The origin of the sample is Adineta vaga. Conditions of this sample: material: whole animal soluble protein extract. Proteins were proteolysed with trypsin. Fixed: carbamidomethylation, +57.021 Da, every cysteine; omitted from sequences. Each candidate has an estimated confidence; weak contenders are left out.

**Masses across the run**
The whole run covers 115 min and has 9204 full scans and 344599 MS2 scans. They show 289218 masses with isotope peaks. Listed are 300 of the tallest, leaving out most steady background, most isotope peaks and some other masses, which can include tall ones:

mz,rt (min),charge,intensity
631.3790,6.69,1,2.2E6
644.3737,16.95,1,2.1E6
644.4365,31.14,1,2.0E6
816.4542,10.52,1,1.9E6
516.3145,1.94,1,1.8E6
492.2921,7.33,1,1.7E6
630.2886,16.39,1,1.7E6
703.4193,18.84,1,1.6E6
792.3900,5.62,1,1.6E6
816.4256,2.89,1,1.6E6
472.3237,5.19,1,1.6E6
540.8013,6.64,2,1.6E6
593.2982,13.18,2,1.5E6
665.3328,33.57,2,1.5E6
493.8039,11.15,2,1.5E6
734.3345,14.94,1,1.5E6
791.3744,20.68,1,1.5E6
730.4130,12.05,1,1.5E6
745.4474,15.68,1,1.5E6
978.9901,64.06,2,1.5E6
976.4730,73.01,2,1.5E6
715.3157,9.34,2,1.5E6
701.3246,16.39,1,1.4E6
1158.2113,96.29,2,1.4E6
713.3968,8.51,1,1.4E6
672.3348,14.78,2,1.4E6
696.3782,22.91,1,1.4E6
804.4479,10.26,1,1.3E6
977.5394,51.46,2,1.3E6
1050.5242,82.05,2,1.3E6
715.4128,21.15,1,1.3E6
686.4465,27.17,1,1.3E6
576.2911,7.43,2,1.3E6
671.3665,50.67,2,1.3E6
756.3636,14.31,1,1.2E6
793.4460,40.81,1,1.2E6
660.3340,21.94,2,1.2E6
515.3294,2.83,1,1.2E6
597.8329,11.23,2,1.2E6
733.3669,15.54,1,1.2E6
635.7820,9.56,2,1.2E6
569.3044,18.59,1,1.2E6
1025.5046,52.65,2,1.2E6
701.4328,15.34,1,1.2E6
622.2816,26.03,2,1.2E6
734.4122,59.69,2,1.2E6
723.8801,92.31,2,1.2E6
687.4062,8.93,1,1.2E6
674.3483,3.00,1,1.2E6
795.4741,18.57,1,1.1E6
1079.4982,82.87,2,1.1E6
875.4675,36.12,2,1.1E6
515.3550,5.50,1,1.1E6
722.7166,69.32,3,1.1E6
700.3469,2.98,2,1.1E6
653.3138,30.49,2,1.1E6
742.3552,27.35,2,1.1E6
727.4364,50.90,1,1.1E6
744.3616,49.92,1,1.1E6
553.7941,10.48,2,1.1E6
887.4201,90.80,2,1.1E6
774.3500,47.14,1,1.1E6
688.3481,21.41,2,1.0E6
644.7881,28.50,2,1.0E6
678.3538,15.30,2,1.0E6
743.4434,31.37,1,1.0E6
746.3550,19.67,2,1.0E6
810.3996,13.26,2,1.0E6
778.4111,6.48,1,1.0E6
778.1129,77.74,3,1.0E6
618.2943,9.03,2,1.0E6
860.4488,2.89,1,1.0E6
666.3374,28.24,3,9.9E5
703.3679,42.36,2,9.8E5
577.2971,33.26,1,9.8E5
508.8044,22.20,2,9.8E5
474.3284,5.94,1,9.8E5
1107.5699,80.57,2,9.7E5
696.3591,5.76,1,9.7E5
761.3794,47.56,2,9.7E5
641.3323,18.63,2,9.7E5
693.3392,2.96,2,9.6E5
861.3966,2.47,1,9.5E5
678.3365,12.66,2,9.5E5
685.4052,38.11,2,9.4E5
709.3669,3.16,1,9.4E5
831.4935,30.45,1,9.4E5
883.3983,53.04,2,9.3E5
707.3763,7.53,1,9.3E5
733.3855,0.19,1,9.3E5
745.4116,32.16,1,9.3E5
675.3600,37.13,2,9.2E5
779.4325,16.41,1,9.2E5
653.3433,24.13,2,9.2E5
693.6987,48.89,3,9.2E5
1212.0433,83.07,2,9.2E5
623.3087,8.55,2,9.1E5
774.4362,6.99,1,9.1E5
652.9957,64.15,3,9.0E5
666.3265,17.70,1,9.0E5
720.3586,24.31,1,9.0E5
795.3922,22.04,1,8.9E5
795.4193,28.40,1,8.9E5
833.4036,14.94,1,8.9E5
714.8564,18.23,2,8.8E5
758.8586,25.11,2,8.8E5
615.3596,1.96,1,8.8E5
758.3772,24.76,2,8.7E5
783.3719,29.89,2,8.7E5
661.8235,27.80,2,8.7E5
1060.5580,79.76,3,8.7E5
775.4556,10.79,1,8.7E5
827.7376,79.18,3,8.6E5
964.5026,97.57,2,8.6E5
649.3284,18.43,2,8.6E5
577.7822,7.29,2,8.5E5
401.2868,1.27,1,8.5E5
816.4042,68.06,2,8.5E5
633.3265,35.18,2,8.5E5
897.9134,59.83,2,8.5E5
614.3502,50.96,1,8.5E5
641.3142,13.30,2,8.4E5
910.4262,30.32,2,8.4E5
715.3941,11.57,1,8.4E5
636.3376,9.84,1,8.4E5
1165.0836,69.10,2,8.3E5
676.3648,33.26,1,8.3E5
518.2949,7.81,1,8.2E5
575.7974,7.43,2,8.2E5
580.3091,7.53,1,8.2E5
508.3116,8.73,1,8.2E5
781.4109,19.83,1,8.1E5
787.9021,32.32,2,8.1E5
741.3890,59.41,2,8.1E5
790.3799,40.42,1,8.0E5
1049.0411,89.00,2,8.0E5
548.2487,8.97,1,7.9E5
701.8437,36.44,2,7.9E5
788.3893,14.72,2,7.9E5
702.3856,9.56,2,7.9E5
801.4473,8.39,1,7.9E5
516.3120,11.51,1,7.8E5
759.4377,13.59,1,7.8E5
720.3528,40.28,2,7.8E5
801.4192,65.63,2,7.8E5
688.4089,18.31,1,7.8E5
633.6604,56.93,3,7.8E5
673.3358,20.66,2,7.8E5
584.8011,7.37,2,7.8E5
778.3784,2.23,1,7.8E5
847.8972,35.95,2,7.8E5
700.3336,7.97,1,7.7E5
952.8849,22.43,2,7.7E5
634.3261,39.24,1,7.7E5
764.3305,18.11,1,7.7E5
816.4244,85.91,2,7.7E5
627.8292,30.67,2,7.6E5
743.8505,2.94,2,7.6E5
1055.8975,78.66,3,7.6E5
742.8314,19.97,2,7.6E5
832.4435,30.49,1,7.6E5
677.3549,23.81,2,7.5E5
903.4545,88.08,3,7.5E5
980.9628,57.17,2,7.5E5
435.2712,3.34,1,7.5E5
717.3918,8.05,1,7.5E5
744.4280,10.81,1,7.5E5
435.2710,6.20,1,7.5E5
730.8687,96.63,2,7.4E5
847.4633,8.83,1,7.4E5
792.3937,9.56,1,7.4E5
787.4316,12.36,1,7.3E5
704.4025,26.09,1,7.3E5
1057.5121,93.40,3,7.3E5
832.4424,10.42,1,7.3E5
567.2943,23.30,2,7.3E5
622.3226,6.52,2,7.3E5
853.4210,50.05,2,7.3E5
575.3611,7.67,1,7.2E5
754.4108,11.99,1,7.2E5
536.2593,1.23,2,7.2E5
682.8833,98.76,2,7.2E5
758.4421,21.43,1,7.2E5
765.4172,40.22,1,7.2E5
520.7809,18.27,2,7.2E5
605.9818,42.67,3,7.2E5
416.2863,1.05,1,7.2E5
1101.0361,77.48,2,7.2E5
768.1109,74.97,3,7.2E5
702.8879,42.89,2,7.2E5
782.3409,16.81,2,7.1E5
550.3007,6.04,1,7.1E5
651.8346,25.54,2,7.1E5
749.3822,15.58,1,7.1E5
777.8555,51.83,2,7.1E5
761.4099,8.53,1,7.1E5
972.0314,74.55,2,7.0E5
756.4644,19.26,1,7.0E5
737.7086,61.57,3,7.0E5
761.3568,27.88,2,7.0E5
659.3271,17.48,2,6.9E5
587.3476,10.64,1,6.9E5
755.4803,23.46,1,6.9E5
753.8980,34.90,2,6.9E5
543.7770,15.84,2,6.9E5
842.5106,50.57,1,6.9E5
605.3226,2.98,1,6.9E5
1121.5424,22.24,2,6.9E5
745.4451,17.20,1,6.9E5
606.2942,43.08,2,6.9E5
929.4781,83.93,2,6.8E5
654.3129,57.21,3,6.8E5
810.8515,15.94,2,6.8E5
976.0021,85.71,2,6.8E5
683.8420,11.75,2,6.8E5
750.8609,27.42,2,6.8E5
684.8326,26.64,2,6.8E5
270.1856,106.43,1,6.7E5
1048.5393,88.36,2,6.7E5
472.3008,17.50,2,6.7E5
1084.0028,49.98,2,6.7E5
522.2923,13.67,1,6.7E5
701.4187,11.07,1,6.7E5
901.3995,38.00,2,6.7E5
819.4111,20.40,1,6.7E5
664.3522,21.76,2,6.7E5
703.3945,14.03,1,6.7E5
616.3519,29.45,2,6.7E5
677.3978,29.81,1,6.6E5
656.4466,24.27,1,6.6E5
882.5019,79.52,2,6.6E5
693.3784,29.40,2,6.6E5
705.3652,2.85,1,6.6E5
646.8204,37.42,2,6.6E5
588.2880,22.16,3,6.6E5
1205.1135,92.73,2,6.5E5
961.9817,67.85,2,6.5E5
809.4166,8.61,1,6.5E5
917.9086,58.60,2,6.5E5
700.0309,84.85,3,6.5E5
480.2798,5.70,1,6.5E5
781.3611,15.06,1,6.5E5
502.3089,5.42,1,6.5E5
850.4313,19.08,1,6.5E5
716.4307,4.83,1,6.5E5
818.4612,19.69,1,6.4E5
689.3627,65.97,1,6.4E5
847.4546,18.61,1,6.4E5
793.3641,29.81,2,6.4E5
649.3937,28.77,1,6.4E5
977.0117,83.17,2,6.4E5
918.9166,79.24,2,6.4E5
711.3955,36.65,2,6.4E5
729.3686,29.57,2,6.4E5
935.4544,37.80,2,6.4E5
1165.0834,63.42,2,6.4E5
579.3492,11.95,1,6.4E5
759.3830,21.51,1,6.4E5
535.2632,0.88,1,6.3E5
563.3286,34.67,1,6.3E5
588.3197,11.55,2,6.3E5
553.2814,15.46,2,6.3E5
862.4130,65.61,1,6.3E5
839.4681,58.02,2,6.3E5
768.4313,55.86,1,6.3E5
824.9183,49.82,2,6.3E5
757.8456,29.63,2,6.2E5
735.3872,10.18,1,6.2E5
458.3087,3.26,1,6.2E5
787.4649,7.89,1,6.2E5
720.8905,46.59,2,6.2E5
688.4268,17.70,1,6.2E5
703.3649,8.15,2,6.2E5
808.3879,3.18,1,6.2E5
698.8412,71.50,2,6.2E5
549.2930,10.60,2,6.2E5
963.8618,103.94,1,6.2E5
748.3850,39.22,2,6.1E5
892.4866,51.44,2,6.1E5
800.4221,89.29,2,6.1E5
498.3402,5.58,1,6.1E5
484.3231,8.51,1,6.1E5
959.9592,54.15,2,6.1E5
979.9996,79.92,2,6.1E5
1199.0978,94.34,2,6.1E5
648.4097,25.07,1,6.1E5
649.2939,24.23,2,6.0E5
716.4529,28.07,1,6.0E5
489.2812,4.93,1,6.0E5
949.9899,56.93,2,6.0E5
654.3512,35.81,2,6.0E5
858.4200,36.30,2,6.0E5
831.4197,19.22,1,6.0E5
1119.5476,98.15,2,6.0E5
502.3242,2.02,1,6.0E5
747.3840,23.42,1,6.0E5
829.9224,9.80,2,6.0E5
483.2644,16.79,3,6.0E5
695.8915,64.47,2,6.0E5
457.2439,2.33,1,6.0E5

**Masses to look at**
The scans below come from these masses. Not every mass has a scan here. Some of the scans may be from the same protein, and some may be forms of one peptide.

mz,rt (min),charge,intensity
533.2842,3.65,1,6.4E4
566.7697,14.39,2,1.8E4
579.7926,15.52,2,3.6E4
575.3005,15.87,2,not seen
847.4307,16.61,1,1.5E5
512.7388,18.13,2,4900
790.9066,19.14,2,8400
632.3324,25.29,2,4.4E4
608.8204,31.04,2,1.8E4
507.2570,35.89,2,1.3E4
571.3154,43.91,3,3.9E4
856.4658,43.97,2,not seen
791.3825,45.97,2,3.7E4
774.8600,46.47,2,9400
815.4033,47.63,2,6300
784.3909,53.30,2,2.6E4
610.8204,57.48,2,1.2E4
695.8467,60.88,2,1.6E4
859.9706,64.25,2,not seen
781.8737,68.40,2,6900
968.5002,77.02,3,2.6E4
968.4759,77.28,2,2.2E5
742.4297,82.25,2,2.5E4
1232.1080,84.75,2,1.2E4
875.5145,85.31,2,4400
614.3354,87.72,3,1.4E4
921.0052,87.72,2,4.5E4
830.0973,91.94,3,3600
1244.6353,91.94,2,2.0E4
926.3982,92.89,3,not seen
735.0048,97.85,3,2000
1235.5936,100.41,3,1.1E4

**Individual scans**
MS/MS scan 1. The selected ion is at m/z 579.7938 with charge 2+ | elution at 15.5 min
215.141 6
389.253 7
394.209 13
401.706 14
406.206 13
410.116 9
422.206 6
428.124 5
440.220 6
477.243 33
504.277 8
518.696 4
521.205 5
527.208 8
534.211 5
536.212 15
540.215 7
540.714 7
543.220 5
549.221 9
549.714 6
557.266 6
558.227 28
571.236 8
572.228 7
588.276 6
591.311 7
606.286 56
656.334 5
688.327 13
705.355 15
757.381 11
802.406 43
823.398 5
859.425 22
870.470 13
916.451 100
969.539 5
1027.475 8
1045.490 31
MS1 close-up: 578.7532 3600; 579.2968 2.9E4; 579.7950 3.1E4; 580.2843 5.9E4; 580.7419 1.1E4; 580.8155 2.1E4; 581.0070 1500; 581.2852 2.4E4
Best hit: IEGGPVEASSGR
ID confidence: confident, 99%
Could also be: none
Protein: PH domain-containing protein (XAT740_LOCUS12966, A0A814GH91, Adineta ricciae)
Explained peaks: 406.206 -> y4, 477.243 -> y5, 606.286 -> y6, 705.355 -> y7, 802.406 -> y8, 401.706 -> y8^2+, 859.425 -> y9, 916.451 -> y10, 1045.490 -> y11, 588.276 -> y6-H2O, 688.327 -> y7-NH3, 1027.475 -> y11-H2O, 215.141 -> a2

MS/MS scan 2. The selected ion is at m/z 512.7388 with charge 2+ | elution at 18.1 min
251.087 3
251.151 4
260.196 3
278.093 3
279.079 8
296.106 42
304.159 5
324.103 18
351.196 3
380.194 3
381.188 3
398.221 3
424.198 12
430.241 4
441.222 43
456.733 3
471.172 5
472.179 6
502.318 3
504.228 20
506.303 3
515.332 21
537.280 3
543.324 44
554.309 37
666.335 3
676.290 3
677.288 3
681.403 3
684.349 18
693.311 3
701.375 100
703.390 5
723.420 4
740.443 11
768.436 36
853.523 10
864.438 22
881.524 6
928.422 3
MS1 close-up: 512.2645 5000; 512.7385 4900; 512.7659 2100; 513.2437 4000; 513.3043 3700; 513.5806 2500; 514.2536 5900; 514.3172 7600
Best hit: CYFLHER
ID confidence: confident, 99%
Could also be: none
Protein: Uncharacterized protein (IZO911_LOCUS37392, A0A815IAB6, Adineta steineri)
Explained peaks: 304.159 -> y2, 441.222 -> y3, 554.309 -> y4, 701.375 -> y5, 351.196 -> y5^2+, 864.438 -> y6, 324.103 -> b2, 471.172 -> b3, 424.198 -> y3-NH3, 537.280 -> y4-NH3, 684.349 -> y5-NH3, 296.106 -> a2, 504.228 -> parent-NH3^2+, 251.151 -> internal LH, 380.194 -> internal LHE, 398.221 -> internal FLH

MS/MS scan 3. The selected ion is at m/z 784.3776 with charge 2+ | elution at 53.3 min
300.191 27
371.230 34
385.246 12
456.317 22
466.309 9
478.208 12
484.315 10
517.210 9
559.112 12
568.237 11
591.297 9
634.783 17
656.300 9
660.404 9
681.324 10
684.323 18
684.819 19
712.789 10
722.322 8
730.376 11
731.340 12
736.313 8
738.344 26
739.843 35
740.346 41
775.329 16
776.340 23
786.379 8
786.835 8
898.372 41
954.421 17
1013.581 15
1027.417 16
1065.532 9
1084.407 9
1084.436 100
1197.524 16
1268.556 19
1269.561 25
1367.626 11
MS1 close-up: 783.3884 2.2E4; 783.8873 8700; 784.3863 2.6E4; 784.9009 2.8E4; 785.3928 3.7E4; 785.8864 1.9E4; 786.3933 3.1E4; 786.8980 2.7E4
Best hit: TVVALGECGLDYDR
ID confidence: confident, 99%
Could also be: none
Protein: Deoxyribonuclease TATDN1 (XAT740_LOCUS27670, A0A815C400, Adineta ricciae)
Explained peaks: 568.237 -> y4, 681.324 -> y5, 738.344 -> y6, 898.372 -> y7, 1027.417 -> y8, 1084.436 -> y9, 1197.524 -> y10, 1268.556 -> y11, 634.783 -> y11^2+, 1367.626 -> y12, 684.323 -> y12^2+, 300.191 -> b3, 371.230 -> b4, 484.315 -> b5, 466.309 -> b5-H2O, 456.317 -> a5, 684.819 -> y12^2+ iso1, 1269.561 -> y11 iso1

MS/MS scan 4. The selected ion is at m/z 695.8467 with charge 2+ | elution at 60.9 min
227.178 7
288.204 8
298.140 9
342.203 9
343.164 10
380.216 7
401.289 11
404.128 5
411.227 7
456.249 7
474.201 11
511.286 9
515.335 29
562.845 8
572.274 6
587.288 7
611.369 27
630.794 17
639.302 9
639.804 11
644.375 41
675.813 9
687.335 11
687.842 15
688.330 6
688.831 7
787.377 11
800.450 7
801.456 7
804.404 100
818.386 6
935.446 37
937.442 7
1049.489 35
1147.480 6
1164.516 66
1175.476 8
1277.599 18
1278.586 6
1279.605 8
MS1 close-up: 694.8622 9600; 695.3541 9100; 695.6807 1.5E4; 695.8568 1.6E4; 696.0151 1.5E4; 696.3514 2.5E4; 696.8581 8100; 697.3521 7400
Best hit: ILDNMCENLLR
ID confidence: confident, 99%
Could also be: none
Protein: Uncharacterized protein (IZO911_LOCUS37392, A0A815IAB6, Adineta steineri)
Explained peaks: 288.204 -> y2, 401.289 -> y3, 515.335 -> y4, 644.375 -> y5, 804.404 -> y6, 935.446 -> y7, 1049.489 -> y8, 1164.516 -> y9, 1277.599 -> y10, 639.302 -> y10^2+, 227.178 -> b2, 342.203 -> b3, 456.249 -> b4, 587.288 -> b5, 787.377 -> y6-NH3, 1147.480 -> y9-NH3, 630.794 -> y10-NH3^2+, 687.335 -> parent-NH3^2+, 343.164 -> internal LDN, 404.128 -> internal CEN, 474.201 -> internal LDNM, 639.804 -> y10^2+ iso1, 687.842 -> parent-NH3^2+ iso1

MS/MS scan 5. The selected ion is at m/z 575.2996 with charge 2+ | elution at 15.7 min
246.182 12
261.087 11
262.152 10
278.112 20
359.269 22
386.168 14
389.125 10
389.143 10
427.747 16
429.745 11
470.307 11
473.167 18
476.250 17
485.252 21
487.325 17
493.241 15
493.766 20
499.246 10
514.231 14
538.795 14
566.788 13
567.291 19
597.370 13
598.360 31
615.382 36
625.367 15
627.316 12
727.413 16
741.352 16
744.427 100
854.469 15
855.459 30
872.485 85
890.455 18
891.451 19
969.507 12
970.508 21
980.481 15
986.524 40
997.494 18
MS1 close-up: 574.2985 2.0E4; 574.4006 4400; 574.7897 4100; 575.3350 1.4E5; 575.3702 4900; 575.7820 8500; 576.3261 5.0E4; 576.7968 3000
Best hit: YNQEQQLVK
ID confidence: confident, 99%
Could also be: none
Protein: Deoxyribonuclease TATDN1 (XAT740_LOCUS27670, A0A815C400, Adineta ricciae)
Explained peaks: 246.182 -> y2, 359.269 -> y3, 487.325 -> y4, 615.382 -> y5, 744.427 -> y6, 872.485 -> y7, 986.524 -> y8, 493.766 -> y8^2+, 278.112 -> b2, 598.360 -> y5-NH3, 854.469 -> y7-H2O, 855.459 -> y7-NH3, 427.747 -> y7-H2O^2+, 969.507 -> y8-NH3, 485.252 -> y8-NH3^2+, 261.087 -> b2-NH3, 389.143 -> b3-NH3, 566.788 -> parent-NH3^2+, 386.168 -> internal QEQ

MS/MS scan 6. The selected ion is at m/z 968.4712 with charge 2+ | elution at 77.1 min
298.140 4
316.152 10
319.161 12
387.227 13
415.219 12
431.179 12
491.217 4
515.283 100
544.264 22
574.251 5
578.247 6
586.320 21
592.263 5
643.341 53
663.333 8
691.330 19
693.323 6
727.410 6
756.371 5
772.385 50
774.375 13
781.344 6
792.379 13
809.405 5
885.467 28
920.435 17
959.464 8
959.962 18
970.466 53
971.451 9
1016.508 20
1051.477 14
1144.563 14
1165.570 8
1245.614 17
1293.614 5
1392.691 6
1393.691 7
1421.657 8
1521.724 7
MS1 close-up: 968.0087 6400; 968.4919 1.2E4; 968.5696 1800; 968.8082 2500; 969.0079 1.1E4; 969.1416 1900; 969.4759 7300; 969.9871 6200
Best hit: VRQCFGLGEPTINVWC
ID confidence: tentative, 40%
Could also be: anything else - tentative, 60%
Protein: Apple domain-containing protein (OKA104_LOCUS4107, A0A818KFN0, Adineta steineri), if the peptide is right
Explained peaks: 578.247 -> y4, 792.379 -> y6, 1392.691 -> y12, 544.264 -> b4, 691.330 -> b5, 1144.563 -> b10, 1245.614 -> b11, 774.375 -> y6-H2O, 959.464 -> parent-H2O^2+, 959.962 -> parent-NH3^2+, 1393.691 -> y12 iso1

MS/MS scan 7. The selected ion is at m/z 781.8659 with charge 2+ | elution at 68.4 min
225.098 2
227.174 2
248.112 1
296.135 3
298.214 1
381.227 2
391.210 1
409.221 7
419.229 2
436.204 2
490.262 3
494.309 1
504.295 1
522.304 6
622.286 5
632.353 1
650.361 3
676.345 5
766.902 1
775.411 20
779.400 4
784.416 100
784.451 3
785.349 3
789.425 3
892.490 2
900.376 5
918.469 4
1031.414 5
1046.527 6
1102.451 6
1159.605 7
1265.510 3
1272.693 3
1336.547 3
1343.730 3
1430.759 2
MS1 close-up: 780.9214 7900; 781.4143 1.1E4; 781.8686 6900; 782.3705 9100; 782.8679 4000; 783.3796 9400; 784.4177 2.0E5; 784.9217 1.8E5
Best hit: ILAYAMDYW(ox)SEGK
ID confidence: fairly confident, 85%
Could also be: anything else - doubtful, 15%
Protein: pantothenate kinase (JYZ213_LOCUS17887, A0A814JCB9, Adineta steineri)
Explained peaks: 622.286 -> y5, 785.349 -> y6, 900.376 -> y7, 1031.414 -> y8, 1102.451 -> y9, 1265.510 -> y10, 1336.547 -> y11, 227.174 -> b2, 298.214 -> b3

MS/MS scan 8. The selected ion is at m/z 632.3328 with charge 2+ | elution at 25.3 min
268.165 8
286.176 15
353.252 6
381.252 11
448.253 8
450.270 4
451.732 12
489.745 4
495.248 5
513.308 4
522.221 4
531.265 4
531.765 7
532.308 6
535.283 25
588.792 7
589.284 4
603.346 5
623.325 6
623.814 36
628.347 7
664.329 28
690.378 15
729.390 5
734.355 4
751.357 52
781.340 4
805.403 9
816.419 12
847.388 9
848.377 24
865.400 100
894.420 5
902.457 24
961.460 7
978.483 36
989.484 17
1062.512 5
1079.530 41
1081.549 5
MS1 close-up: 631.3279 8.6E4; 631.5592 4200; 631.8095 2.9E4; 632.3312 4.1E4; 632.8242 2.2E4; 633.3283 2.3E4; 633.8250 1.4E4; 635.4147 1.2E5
Best hit: ALTLNSDTATTR
ID confidence: confident, 99%
Could also be: none
Protein: SWI/SNF Subunit INI1 DNA binding domain-containing protein (VCS650_LOCUS21768, A0A814RBG4, Adineta steineri)
Explained peaks: 448.253 -> y4, 664.329 -> y6, 751.357 -> y7, 865.400 -> y8, 978.483 -> y9, 489.745 -> y9^2+, 1079.530 -> y10, 286.176 -> b3, 513.308 -> b5, 847.388 -> y8-H2O, 848.377 -> y8-NH3, 961.460 -> y9-NH3, 1062.512 -> y10-NH3, 531.265 -> y10-H2O^2+, 268.165 -> b3-H2O, 381.252 -> b4-H2O, 623.325 -> parent-H2O^2+, 623.814 -> parent-NH3^2+

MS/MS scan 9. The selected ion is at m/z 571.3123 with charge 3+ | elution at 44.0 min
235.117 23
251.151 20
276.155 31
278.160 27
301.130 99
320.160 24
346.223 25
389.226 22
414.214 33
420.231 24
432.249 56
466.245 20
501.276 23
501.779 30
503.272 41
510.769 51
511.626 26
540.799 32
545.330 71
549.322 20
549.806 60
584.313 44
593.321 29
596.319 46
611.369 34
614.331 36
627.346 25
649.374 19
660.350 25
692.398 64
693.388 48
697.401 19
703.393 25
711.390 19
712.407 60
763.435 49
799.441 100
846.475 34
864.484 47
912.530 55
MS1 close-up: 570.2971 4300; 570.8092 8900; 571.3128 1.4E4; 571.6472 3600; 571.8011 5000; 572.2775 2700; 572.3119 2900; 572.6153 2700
Best hit: YHILSPHTAFVGIEK
ID confidence: confident, 99%
Could also be: none
Protein: Uncharacterized protein (EDS130_LOCUS43239, A0A815WLC1, Adineta ricciae)
Explained peaks: 276.155 -> y2, 545.330 -> y5, 692.398 -> y6, 763.435 -> y7, 864.484 -> y8, 501.276 -> y9^2+, 549.806 -> y10^2+, 593.321 -> y11^2+, 301.130 -> b2, 414.214 -> b3, 614.331 -> b5, 711.390 -> b6, 510.769 -> b9^2+, 846.475 -> y8-H2O, 540.799 -> y10-H2O^2+, 584.313 -> y11-H2O^2+, 697.401 -> y13-H2O^2+, 596.319 -> b5-H2O, 466.245 -> b8-H2O^2+, 235.117 -> internal PH, 251.151 -> internal HI, 320.160 -> internal TAF, 501.779 -> y9^2+ iso1

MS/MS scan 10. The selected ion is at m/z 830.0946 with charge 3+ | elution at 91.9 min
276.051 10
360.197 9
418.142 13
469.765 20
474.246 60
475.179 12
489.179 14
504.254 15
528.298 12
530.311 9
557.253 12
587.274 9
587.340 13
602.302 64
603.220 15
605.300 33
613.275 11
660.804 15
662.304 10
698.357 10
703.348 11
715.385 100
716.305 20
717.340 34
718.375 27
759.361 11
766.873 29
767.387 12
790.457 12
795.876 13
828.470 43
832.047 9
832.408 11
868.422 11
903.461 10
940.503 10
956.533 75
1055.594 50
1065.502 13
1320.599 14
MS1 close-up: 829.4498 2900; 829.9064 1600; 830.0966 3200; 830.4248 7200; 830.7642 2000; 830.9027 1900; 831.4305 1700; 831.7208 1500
Best hit: ITSTAMLNACQELVQLIQNQGR
ID confidence: confident, 99%
Could also be: none
Protein: PH domain-containing protein (XAT740_LOCUS12966, A0A814GH91, Adineta ricciae)
Explained peaks: 360.197 -> y3, 602.302 -> y5, 715.385 -> y6, 828.470 -> y7, 956.533 -> y8, 1055.594 -> y9, 528.298 -> y9^2+, 474.246 -> b5, 605.300 -> b6, 718.375 -> b7, 832.408 -> b8, 903.461 -> b9, 1320.599 -> b12, 698.357 -> y6-NH3, 418.142 -> internal CQE, 489.179 -> internal ACQE

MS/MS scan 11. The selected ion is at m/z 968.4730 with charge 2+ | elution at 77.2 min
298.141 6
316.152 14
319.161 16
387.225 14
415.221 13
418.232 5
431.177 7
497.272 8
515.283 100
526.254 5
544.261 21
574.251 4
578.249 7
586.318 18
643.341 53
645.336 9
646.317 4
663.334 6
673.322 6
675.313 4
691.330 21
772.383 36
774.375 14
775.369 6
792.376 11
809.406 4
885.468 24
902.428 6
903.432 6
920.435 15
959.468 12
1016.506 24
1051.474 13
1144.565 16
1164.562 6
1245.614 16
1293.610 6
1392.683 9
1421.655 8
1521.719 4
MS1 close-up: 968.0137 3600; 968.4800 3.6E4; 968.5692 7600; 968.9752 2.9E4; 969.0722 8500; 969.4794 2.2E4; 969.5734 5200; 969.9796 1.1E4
Best hit: unidentified

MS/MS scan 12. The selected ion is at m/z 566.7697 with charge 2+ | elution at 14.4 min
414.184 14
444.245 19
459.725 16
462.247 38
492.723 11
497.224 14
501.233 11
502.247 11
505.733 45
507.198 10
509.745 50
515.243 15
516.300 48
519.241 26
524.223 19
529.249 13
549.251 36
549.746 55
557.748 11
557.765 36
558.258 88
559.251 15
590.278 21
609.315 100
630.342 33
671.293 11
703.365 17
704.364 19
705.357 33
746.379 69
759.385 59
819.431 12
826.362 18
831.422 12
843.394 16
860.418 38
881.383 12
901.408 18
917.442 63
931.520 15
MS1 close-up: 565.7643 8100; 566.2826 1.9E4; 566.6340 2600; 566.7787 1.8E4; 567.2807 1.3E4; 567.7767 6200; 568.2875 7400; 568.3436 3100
Best hit: NTGNHFTWR
ID confidence: confident, 99%
Could also be: none
Protein: PH domain-containing protein (XAT740_LOCUS12966, A0A814GH91, Adineta ricciae)
Explained peaks: 462.247 -> y3, 609.315 -> y4, 746.379 -> y5, 860.418 -> y6, 917.442 -> y7, 509.745 -> y8^2+, 524.223 -> b5, 671.293 -> b6, 843.394 -> y6-NH3, 501.233 -> y8-NH3^2+, 507.198 -> b5-NH3, 557.765 -> parent-H2O^2+, 558.258 -> parent-NH3^2+

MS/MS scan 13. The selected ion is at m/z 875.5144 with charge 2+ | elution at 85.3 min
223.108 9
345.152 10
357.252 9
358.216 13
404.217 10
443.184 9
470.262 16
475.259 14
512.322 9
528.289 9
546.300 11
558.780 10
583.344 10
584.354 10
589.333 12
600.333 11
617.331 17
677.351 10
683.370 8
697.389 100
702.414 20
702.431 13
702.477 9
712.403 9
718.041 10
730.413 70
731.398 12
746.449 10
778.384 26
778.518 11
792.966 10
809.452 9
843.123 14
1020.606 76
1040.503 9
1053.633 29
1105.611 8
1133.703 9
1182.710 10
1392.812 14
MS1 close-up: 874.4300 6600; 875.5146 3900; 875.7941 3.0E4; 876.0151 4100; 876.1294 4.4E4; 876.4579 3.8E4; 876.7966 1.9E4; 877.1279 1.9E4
Best hit: FPITSAIPLLPPVEQK
ID confidence: fairly confident, 90%
Could also be: none
Protein: Uncharacterized protein (IZO911_LOCUS37392, A0A815IAB6, Adineta steineri)
Explained peaks: 404.217 -> y3, 600.333 -> y5, 697.389 -> y6, 1020.606 -> y9, 1133.703 -> y10, 1392.812 -> y13, 358.216 -> b3, 546.300 -> b5, 617.331 -> b6, 730.413 -> b7, 1053.633 -> b10, 792.966 -> y15-H2O^2+, 528.289 -> b5-H2O, 712.403 -> b7-H2O, 809.452 -> b8-H2O, 589.333 -> a6, 470.262 -> internal PITSA, 583.344 -> internal PITSAI

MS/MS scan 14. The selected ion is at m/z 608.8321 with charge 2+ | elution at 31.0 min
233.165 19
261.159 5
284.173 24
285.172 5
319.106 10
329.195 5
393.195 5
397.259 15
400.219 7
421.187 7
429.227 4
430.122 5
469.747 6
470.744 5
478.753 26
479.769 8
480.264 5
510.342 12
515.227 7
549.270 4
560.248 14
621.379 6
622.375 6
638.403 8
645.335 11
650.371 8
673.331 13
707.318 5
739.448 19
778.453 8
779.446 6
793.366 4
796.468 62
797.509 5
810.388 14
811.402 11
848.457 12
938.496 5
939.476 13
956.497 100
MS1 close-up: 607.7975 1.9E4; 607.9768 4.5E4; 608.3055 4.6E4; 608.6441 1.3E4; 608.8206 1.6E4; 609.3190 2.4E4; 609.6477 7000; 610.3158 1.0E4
Best hit: FICGTQLIHK
ID confidence: leaning, 75%
Could also be: anything else - doubtful, 25%
Explained peaks: 284.173 -> y2, 397.259 -> y3, 510.342 -> y4, 638.403 -> y5, 739.448 -> y6, 796.468 -> y7, 956.497 -> y8, 478.753 -> y8^2+, 261.159 -> b2, 421.187 -> b3, 707.318 -> b6, 621.379 -> y5-NH3, 778.453 -> y7-H2O, 779.446 -> y7-NH3, 938.496 -> y8-H2O, 939.476 -> y8-NH3, 469.747 -> y8-H2O^2+, 233.165 -> a2, 393.195 -> a3, 319.106 -> internal CGT, 400.219 -> internal GTQL

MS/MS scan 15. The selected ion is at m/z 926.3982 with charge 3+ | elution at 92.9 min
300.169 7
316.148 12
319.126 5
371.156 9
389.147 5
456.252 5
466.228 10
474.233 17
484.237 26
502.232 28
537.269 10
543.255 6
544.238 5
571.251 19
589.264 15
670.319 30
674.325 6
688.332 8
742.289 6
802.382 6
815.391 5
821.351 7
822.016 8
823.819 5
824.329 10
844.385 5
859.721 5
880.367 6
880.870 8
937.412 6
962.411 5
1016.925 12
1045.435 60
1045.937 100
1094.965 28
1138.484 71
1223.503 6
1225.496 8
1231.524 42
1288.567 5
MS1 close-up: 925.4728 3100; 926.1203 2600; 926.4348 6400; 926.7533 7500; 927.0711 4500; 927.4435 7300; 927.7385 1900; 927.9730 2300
Best hit: SDIWSVGCLLYEMCTCQHAFDGK
ID confidence: confident, 99%
Could also be: none
Protein: non-specific serine/threonine protein kinase (EDS130_LOCUS16092, A0A814IN25, Adineta ricciae)
Explained peaks: 466.228 -> y4, 537.269 -> y5, 674.325 -> y6, 802.382 -> y7, 962.411 -> y8, 1223.503 -> y10, 742.289 -> y12^2+, 823.819 -> y13^2+, 880.367 -> y14^2+, 1016.925 -> y16^2+, 1045.435 -> y17^2+, 1094.965 -> y18^2+, 1138.484 -> y19^2+, 1231.524 -> y20^2+, 821.351 -> y20^3+, 316.148 -> b3, 502.232 -> b4, 589.264 -> b5, 688.332 -> b6, 571.251 -> b5-H2O, 670.319 -> b6-H2O, 474.233 -> a4, 300.169 -> internal IW, 880.870 -> y14^2+ iso1, 1045.937 -> y17^2+ iso1

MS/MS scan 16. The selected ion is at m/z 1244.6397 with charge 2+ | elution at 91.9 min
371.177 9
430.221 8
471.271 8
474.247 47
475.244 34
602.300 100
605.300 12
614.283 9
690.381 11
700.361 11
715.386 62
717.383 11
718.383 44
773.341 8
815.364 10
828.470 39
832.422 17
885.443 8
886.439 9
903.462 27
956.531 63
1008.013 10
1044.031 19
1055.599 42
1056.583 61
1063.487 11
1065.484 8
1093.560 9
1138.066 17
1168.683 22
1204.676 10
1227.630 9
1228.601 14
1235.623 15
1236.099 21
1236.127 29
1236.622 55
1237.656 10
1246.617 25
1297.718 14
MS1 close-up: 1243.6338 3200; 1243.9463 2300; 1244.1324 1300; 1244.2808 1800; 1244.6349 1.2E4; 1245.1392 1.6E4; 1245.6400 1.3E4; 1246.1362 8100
Same neutral mass as scan 10, in a different charge state and at about the same time. Recurring here: that scan's b7, b8, b9, y5, y6, y7, y8 and y9.
Best hit: ITSTAMLNACQELVQLIQNQGR
ID confidence: confident, 99%
Could also be: none
Protein: PH domain-containing protein (XAT740_LOCUS12966, A0A814GH91, Adineta ricciae)
Explained peaks: 602.300 -> y5, 715.386 -> y6, 828.470 -> y7, 956.531 -> y8, 1055.599 -> y9, 1168.683 -> y10, 1297.718 -> y11, 1008.013 -> y17^2+, 605.300 -> b6, 718.383 -> b7, 832.422 -> b8, 903.462 -> b9, 1063.487 -> b10, 700.361 -> b7-H2O, 885.443 -> b9-H2O, 886.439 -> b9-NH3, 1235.623 -> parent-H2O^2+, 1236.127 -> parent-NH3^2+, 1236.622 -> parent-NH3^2+ iso1

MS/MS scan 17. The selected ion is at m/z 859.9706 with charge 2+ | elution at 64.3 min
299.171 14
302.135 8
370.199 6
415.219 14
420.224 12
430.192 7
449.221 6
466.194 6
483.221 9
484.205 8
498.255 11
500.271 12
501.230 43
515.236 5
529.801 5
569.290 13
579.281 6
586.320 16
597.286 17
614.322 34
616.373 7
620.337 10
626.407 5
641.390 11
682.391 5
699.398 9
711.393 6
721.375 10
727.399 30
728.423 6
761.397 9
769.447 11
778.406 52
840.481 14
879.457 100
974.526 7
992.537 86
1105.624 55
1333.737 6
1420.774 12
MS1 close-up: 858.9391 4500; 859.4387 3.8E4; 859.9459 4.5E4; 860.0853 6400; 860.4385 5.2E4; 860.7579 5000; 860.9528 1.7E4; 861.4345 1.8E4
Best hit: AQVSDIIITGTSLSASR
ID confidence: confident, 99%
Could also be: none
Protein: a variant or close relative of Deoxyribonuclease TATDN1 (XAT740_LOCUS27670, A0A815C400, Adineta ricciae)
Explained peaks: 420.224 -> y4, 620.337 -> y6, 721.375 -> y7, 778.406 -> y8, 879.457 -> y9, 992.537 -> y10, 1105.624 -> y11, 1333.737 -> y13, 1420.774 -> y14, 299.171 -> b3, 501.230 -> b5, 614.322 -> b6, 727.399 -> b7, 840.481 -> b8, 974.526 -> y10-H2O, 483.221 -> b5-H2O, 484.205 -> b5-NH3, 597.286 -> b6-NH3, 586.320 -> a6, 302.135 -> internal VSD, 415.219 -> internal VSDI, 430.192 -> internal QVSD

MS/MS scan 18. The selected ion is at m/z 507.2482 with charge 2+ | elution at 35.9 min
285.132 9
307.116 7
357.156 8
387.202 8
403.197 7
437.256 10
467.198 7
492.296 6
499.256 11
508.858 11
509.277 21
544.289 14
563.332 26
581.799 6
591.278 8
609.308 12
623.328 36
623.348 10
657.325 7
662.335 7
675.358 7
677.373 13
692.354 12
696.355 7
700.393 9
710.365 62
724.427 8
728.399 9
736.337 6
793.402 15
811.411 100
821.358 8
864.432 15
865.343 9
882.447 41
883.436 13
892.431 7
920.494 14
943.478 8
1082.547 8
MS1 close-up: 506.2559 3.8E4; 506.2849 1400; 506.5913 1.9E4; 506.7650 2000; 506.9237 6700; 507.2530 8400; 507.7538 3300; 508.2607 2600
Best hit: MATSWYVR
ID confidence: fairly confident, 95%
Could also be: none
Protein: Uncharacterized protein (XAT740_LOCUS49883, A0A816C4X0, Adineta ricciae)
Explained peaks: 437.256 -> y3, 623.328 -> y4, 710.365 -> y5, 811.411 -> y6, 882.447 -> y7, 692.354 -> y5-H2O, 793.402 -> y6-H2O, 864.432 -> y7-H2O, 821.358 -> b7-H2O

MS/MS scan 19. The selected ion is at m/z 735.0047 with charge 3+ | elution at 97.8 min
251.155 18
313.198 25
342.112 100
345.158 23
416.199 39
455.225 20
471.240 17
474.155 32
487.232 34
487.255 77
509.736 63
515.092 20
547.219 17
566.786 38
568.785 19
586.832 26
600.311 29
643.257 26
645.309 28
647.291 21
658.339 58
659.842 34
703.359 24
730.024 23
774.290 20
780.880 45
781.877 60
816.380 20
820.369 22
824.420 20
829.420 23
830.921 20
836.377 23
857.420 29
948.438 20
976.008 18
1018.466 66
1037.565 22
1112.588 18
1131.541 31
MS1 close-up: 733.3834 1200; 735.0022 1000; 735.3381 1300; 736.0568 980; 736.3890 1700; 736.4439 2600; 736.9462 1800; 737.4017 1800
Best hit: unidentified

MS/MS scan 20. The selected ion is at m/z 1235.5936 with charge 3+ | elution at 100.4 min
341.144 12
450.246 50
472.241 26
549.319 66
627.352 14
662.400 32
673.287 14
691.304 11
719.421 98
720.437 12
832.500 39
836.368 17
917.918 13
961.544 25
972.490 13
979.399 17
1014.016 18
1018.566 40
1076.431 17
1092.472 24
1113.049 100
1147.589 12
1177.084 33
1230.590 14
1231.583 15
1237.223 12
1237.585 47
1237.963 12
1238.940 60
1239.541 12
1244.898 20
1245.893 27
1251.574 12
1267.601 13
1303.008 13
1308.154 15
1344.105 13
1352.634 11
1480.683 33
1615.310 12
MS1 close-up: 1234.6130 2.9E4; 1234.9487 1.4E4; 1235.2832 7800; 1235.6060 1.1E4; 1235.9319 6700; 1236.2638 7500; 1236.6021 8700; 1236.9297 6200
Best hit: SEEMTLCQLFLQPDAAYSCISELGELGIVQFR
ID confidence: fairly confident, 90%
Could also be: none
Protein: V-type proton ATPase subunit a (OKA104_LOCUS24708, A0A819IEJ3, Adineta steineri)
Explained peaks: 450.246 -> y3, 549.319 -> y4, 662.400 -> y5, 719.421 -> y6, 832.500 -> y7, 961.544 -> y8, 1018.566 -> y9, 1113.049 -> y20^2+, 1177.084 -> y21^2+, 691.304 -> b6, 979.399 -> b8, 1092.472 -> b9, 1239.541 -> b10, 1352.634 -> b11, 1480.683 -> b12, 673.287 -> b6-H2O, 341.144 -> internal QPD

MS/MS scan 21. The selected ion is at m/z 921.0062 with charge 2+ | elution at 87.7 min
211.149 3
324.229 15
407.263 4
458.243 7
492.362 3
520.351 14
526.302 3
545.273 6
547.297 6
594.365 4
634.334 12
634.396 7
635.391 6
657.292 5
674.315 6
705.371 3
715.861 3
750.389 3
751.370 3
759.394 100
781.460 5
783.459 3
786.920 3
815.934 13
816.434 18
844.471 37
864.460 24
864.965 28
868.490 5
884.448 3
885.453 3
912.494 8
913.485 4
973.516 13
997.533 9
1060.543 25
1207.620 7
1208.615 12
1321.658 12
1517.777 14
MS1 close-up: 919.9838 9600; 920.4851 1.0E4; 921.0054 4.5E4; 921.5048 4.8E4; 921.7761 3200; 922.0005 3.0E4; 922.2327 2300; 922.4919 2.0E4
Best hit: IPIPVNFSEPISMLQR
ID confidence: confident, 99%
Could also be: none
Protein: PH domain-containing protein (XAT740_LOCUS12966, A0A814GH91, Adineta ricciae)
Explained peaks: 547.297 -> y4, 634.334 -> y5, 844.471 -> y7, 973.516 -> y8, 1060.543 -> y9, 1207.620 -> y10, 1321.658 -> y11, 1517.777 -> y13, 759.394 -> y13^2+, 815.934 -> y14^2+, 864.460 -> y15^2+, 324.229 -> b3, 520.351 -> b5, 634.396 -> b6, 781.460 -> b7, 868.490 -> b8, 997.533 -> b9, 750.389 -> y13-H2O^2+, 912.494 -> parent-NH3^2+, 407.263 -> internal PIPV, 458.243 -> internal PVNF, 545.273 -> internal PVNFS, 674.315 -> internal PVNFSE, 816.434 -> y14^2+ iso1, 864.965 -> y15^2+ iso1

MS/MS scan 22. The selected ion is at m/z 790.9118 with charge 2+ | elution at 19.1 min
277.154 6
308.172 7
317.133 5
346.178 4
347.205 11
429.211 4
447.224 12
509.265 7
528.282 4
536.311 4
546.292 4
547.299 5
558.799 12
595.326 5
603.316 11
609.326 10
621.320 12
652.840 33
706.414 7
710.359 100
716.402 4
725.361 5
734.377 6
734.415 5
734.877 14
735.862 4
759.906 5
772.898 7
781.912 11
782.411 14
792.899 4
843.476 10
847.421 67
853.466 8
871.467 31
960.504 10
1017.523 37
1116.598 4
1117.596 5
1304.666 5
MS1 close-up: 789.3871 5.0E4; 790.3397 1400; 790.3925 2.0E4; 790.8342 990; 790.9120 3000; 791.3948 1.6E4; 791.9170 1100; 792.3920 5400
Best hit: no reliable match

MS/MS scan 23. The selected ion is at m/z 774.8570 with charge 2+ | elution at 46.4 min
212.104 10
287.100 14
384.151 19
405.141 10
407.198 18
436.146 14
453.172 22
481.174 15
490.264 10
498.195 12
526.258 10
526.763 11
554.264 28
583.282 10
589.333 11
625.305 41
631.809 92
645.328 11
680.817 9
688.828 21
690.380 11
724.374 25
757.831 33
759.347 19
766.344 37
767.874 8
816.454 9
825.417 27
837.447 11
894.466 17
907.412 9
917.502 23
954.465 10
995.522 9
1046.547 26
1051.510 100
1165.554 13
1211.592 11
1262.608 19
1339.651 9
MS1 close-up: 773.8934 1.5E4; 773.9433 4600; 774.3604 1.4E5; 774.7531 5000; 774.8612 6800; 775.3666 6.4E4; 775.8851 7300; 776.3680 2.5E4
Best hit: GDNPNPETVAFMEK
ID confidence: confident, 99%
Could also be: none
Protein: alpha-L-fucosidase (EDS130_LOCUS20559, A0A814PXQ3, Adineta ricciae)
Explained peaks: 407.198 -> y3, 554.264 -> y4, 625.305 -> y5, 724.374 -> y6, 825.417 -> y7, 954.465 -> y8, 1051.510 -> y9, 526.258 -> y9^2+, 1165.554 -> y10, 583.282 -> y10^2+, 1262.608 -> y11, 631.809 -> y11^2+, 688.828 -> y12^2+, 287.100 -> b3, 384.151 -> b4, 498.195 -> b5, 481.174 -> b5-NH3, 766.344 -> parent-NH3^2+, 212.104 -> internal NP, 645.328 -> internal PETVAF, 526.763 -> y9^2+ iso1

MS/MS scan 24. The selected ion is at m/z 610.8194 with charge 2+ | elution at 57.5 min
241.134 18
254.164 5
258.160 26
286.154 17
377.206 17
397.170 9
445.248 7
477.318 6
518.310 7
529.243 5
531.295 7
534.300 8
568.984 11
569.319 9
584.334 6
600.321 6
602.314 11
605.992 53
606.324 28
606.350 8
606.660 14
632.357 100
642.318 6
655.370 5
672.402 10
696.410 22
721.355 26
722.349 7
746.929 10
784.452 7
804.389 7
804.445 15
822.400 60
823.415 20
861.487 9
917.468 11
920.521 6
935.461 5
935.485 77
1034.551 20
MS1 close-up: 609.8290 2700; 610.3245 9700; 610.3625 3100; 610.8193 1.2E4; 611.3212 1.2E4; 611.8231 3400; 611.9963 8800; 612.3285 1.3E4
Best hit: WVLTGTWTEK
ID confidence: confident, 99%
Could also be: none
Protein: PH domain-containing protein (XAT740_LOCUS12966, A0A814GH91, Adineta ricciae)
Explained peaks: 377.206 -> y3, 721.355 -> y6, 822.400 -> y7, 935.485 -> y8, 1034.551 -> y9, 286.154 -> b2, 804.389 -> y7-H2O, 917.468 -> y8-H2O, 258.160 -> a2, 602.314 -> parent-NH3^2+

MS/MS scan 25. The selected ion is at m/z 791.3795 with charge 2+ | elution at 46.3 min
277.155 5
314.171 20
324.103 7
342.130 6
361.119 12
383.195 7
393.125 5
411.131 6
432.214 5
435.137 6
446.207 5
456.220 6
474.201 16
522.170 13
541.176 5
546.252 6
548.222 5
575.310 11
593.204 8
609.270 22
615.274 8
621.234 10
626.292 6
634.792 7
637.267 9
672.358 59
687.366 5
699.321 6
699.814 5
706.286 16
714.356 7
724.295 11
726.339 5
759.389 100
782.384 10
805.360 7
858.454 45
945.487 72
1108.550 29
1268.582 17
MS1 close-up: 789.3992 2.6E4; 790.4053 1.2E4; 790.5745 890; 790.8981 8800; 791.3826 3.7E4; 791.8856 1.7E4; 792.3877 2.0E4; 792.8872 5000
Best hit: LAECYSISTN(-nh3)EIAK
ID confidence: doubtful, 35%
Could also be: anything else - leaning, 65%
Protein: a variant or close relative of Deoxyribonuclease TATDN1 (XAT740_LOCUS27670, A0A815C400, Adineta ricciae), if the peptide is right
Explained peaks: 858.454 -> y8, 945.487 -> y9, 1108.550 -> y10, 1268.582 -> y11, 634.792 -> y11^2+, 699.321 -> y12^2+, 314.171 -> b3, 474.201 -> b4, 637.267 -> b5, 724.295 -> b6, 706.286 -> b6-H2O, 446.207 -> a4, 609.270 -> a5, 324.103 -> internal CY, 361.119 -> internal AEC, 393.125 -> internal CYS-H2O, 411.131 -> internal CYS

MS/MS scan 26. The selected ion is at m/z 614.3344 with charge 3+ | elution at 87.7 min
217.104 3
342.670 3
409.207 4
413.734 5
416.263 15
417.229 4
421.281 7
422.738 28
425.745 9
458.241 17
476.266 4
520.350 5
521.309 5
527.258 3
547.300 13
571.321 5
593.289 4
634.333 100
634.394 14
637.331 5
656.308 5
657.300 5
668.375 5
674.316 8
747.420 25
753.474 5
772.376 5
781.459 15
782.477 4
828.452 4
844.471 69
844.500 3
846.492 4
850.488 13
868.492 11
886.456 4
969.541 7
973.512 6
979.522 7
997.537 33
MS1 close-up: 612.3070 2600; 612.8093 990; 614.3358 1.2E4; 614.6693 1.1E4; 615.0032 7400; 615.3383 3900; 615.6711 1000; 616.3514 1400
Same neutral mass as scan 21, in a different charge state and at about the same time. Shared peaks include scan 21's b6, b7, b8, b9, y4, y5, y7 and y8.
Best hit: IPIPVNFSEPISMLQR
ID confidence: confident, 99%
Could also be: none
Protein: PH domain-containing protein (XAT740_LOCUS12966, A0A814GH91, Adineta ricciae)
Explained peaks: 416.263 -> y3, 547.300 -> y4, 634.333 -> y5, 747.420 -> y6, 844.471 -> y7, 422.738 -> y7^2+, 973.512 -> y8, 421.281 -> b4, 520.350 -> b5, 634.394 -> b6, 781.459 -> b7, 868.492 -> b8, 997.537 -> b9, 413.734 -> y7-H2O^2+, 850.488 -> b8-H2O, 979.522 -> b9-H2O, 969.541 -> a9, 458.241 -> internal PVNF, 521.309 -> internal PIPVN, 668.375 -> internal PIPVNF, 674.316 -> internal PVNFSE

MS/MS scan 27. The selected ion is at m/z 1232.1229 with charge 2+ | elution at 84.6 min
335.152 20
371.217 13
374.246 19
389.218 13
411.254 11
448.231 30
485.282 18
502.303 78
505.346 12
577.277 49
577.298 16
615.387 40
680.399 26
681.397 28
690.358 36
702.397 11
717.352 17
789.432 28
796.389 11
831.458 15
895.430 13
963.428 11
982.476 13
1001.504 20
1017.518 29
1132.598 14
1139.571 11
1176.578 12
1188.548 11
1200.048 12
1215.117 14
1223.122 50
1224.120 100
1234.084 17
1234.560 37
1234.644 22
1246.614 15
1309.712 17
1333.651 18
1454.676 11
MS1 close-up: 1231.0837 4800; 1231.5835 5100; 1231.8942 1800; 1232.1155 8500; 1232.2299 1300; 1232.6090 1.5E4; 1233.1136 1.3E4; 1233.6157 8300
Best hit: QIFLLTDGEISNVEEVIDLCR
ID confidence: fairly confident, 90%
Could also be: none
Protein: Uncharacterized protein (EDS130_LOCUS43239, A0A815WLC1, Adineta ricciae)
Explained peaks: 335.152 -> y2, 448.231 -> y3, 1246.614 -> y10, 1333.651 -> y11, 389.218 -> b3, 502.303 -> b4, 615.387 -> b5, 831.458 -> b7, 1017.518 -> b9, 485.282 -> b4-NH3, 1223.122 -> parent-H2O^2+, 374.246 -> internal IFL

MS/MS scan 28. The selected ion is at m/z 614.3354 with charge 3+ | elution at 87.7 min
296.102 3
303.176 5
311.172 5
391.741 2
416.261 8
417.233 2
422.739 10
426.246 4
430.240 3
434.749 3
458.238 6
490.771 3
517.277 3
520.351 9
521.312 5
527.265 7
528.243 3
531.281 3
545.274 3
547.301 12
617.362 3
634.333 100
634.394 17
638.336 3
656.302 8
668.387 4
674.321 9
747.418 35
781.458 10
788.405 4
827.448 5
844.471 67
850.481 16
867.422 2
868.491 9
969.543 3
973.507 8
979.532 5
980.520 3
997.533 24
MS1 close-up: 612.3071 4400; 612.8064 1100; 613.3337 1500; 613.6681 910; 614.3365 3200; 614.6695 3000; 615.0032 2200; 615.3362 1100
The same precursor as scan 26 and at about the same time. The peaks in common include that scan's b9, y3, y4, y5, y6, y7, y7^2+ and y8.
Best hit: IPIPVNFSEPISMLQR
ID confidence: confident, 99%
Could also be: none
Protein: PH domain-containing protein (XAT740_LOCUS12966, A0A814GH91, Adineta ricciae)
Explained peaks: 303.176 -> y2, 416.261 -> y3, 547.301 -> y4, 634.333 -> y5, 747.418 -> y6, 844.471 -> y7, 422.739 -> y7^2+, 973.507 -> y8, 520.351 -> b5, 634.394 -> b6, 781.458 -> b7, 868.491 -> b8, 997.533 -> b9, 827.448 -> y7-NH3, 617.362 -> b6-NH3, 850.481 -> b8-H2O, 979.532 -> b9-H2O, 969.543 -> a9, 311.172 -> internal PVN, 458.238 -> internal PVNF, 545.274 -> internal PVNFS

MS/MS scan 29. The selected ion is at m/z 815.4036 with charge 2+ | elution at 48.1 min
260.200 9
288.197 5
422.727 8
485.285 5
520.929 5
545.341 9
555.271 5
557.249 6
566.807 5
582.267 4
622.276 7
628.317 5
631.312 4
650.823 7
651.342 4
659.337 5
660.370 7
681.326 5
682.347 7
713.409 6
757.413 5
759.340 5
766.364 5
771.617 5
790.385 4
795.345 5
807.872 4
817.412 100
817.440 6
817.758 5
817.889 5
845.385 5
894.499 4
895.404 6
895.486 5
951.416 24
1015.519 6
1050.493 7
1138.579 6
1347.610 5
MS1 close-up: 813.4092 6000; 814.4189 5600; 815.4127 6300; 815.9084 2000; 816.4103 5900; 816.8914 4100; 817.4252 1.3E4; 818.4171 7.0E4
Best hit: SELYENHPDWVIK
ID confidence: leaning, 80%
Could also be: anything else - doubtful, 20%
Protein: alpha-galactosidase (EDS130_LOCUS20077, A0A814P8B4, Adineta ricciae), if the peptide is right
Explained peaks: 260.200 -> y2, 545.341 -> y4, 660.370 -> y5, 757.413 -> y6, 894.499 -> y7, 650.823 -> y10^2+, 622.276 -> b5

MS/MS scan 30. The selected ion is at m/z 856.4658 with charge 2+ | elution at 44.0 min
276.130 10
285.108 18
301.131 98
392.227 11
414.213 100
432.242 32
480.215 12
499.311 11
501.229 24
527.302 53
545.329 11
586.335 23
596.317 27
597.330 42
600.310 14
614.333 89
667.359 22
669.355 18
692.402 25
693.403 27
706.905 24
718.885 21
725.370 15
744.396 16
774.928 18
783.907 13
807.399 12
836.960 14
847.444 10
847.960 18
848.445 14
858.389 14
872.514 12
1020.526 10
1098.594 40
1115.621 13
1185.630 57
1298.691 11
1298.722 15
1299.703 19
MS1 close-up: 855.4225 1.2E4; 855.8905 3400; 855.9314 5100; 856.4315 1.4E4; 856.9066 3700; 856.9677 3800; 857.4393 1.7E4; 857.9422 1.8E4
The same neutral mass as scan 9, at another charge and at about the same time. Recurring here: that scan's b2, b3, b5, y5 and y6.
Best hit: YHILSPHTAFVGIEK
ID confidence: confident, 99%
Could also be: none
Protein: Uncharacterized protein (EDS130_LOCUS43239, A0A815WLC1, Adineta ricciae)
Explained peaks: 545.329 -> y5, 692.402 -> y6, 1098.594 -> y10, 1185.630 -> y11, 1298.722 -> y12, 774.928 -> y14^2+, 301.131 -> b2, 414.213 -> b3, 527.302 -> b4, 614.333 -> b5, 848.445 -> b7, 1020.526 -> b9, 718.885 -> b13^2+, 596.317 -> b5-H2O, 586.335 -> a5, 847.444 -> parent-H2O^2+, 847.960 -> parent-NH3^2+

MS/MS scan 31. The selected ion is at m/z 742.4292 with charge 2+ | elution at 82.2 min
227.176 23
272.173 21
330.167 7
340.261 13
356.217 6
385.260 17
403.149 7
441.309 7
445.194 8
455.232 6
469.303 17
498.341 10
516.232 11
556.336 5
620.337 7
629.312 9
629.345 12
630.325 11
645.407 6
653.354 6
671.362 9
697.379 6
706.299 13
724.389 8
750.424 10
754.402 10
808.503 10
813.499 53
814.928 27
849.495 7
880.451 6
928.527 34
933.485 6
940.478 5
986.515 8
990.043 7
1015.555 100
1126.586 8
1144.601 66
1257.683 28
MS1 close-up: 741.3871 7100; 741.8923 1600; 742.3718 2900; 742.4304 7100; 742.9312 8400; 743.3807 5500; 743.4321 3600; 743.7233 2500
Best hit: VLIETDAPFLLPR
ID confidence: fairly confident, 95%
Could also be: none
Protein: Deoxyribonuclease TATDN1 (XAT740_LOCUS27670, A0A815C400, Adineta ricciae)
Explained peaks: 272.173 -> y2, 385.260 -> y3, 498.341 -> y4, 645.407 -> y5, 813.499 -> y7, 928.527 -> y8, 556.336 -> b5, 671.362 -> b6, 986.515 -> b9, 653.354 -> b6-H2O, 724.389 -> b7-H2O, 356.217 -> internal LIE
Probably co-isolated: SYWLKPGTLIEWGNLWHK (3+, m/z 743.39): 697.379 -> y5, 754.402 -> y6, 933.485 -> b8, 940.478 -> y7

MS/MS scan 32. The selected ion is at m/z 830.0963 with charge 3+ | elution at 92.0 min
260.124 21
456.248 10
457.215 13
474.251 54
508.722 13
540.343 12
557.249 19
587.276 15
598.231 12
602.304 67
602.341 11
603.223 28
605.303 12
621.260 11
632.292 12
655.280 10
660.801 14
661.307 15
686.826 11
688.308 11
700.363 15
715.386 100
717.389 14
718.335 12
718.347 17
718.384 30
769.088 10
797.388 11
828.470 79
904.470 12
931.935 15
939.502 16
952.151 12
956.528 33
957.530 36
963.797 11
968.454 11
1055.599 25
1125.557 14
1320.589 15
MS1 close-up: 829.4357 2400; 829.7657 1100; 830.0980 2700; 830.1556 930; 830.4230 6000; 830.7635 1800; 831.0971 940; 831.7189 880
Same neutral mass as scan 16, at another charge and at about the same time. Shared peaks include scan 16's b6, b7, y5, y6, y7, y8 and y9.
Best hit: ITSTAMLNACQELVQLIQNQGR
ID confidence: fairly confident, 90%
Could also be: none
Protein: PH domain-containing protein (XAT740_LOCUS12966, A0A814GH91, Adineta ricciae)
Explained peaks: 602.304 -> y5, 715.386 -> y6, 828.470 -> y7, 956.528 -> y8, 1055.599 -> y9, 474.251 -> b5, 605.303 -> b6, 718.384 -> b7, 1320.589 -> b12, 457.215 -> y4-NH3, 939.502 -> y8-NH3, 456.248 -> b5-H2O, 700.363 -> b7-H2O, 260.124 -> internal STA, 957.530 -> y8 iso1

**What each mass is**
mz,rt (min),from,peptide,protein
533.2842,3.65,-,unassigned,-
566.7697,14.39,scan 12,NTGNHFTWR,PH domain-containing protein (A0A814GH91)
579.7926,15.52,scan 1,IEGGPVEASSGR,PH domain-containing protein (A0A814GH91)
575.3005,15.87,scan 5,YNQEQQLVK,Deoxyribonuclease TATDN1 (A0A815C400)
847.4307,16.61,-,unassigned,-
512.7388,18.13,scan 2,CYFLHER,Uncharacterized protein (A0A815IAB6)
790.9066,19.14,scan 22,unassigned,-
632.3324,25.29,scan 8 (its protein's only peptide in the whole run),ALTLNSDTATTR,SWI/SNF Subunit INI1 DNA binding domain-containing protein (A0A814RBG4) (rests on one peptide)
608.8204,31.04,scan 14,FICGTQLIHK (uncertain),-
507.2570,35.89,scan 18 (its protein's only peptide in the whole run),MATSWYVR,Uncharacterized protein (A0A816C4X0) (rests on one peptide)
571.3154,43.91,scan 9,YHILSPHTAFVGIEK,Uncharacterized protein (A0A815WLC1)
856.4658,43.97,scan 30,YHILSPHTAFVGIEK,Uncharacterized protein (A0A815WLC1)
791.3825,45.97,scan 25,LAECYSISTN(-nh3)EIAK (only a guess),"a variant or close relative of Deoxyribonuclease TATDN1 (A0A815C400), if the peptide is right"
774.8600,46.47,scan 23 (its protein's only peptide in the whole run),GDNPNPETVAFMEK,alpha-L-fucosidase (A0A814PXQ3) (rests on one peptide)
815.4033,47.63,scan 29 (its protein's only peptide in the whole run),SELYENHPDWVIK (uncertain),"alpha-galactosidase (A0A814P8B4), if the peptide is right (rests on one peptide)"
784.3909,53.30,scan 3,TVVALGECGLDYDR,Deoxyribonuclease TATDN1 (A0A815C400)
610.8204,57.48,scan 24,WVLTGTWTEK,PH domain-containing protein (A0A814GH91)
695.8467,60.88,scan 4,ILDNMCENLLR,Uncharacterized protein (A0A815IAB6)
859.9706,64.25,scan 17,AQVSDIIITGTSLSASR,a variant or close relative of Deoxyribonuclease TATDN1 (A0A815C400)
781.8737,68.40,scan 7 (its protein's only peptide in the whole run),ILAYAMDYW(ox)SEGK,pantothenate kinase (A0A814JCB9) (rests on one peptide)
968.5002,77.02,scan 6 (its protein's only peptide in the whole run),VRQCFGLGEPTINVWC (only a guess),"Apple domain-containing protein (A0A818KFN0), if the peptide is right (rests on one peptide)"
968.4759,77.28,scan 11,unassigned,-
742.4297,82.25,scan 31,VLIETDAPFLLPR,Deoxyribonuclease TATDN1 (A0A815C400)
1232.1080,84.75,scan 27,QIFLLTDGEISNVEEVIDLCR,Uncharacterized protein (A0A815WLC1)
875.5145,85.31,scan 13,FPITSAIPLLPPVEQK,Uncharacterized protein (A0A815IAB6)
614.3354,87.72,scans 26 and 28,IPIPVNFSEPISMLQR,PH domain-containing protein (A0A814GH91)
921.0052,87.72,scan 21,IPIPVNFSEPISMLQR,PH domain-containing protein (A0A814GH91)
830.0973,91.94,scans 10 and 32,ITSTAMLNACQELVQLIQNQGR,PH domain-containing protein (A0A814GH91)
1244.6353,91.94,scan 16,ITSTAMLNACQELVQLIQNQGR,PH domain-containing protein (A0A814GH91)
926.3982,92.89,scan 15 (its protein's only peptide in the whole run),SDIWSVGCLLYEMCTCQHAFDGK,non-specific serine/threonine protein kinase (A0A814IN25) (rests on one peptide)
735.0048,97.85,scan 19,unassigned,-
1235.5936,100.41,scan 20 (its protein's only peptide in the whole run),SEEMTLCQLFLQPDAAYSCISELGELGIVQFR,V-type proton ATPase subunit a (A0A819IEJ3) (rests on one peptide)

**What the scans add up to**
- Scans 1, 10, 12, 16, 21, 24, 26, 28 and 32: 5 peptides of PH domain-containing protein (XAT740_LOCUS12966, A0A814GH91, Adineta ricciae). These scans cover residues 347-368, 573-588, 706-714 and 778-799 of its 932 residues.
- Scans 2, 4 and 13: 3 peptides of Uncharacterized protein (IZO911_LOCUS37392, A0A815IAB6, Adineta steineri). These scans cover residues 133-148, 463-469 and 715-725 of its 1030 residues.
- Scans 3, 5, 17 and 31: 4 peptides of Deoxyribonuclease TATDN1 (XAT740_LOCUS27670, A0A815C400, Adineta ricciae) or of its close relatives. Scan 25 may belong here too.
- Scans 9, 27 and 30: 2 peptides of Uncharacterized protein (EDS130_LOCUS43239, A0A815WLC1, Adineta ricciae). These scans cover residues 368-388 and 571-585 of its 819 residues.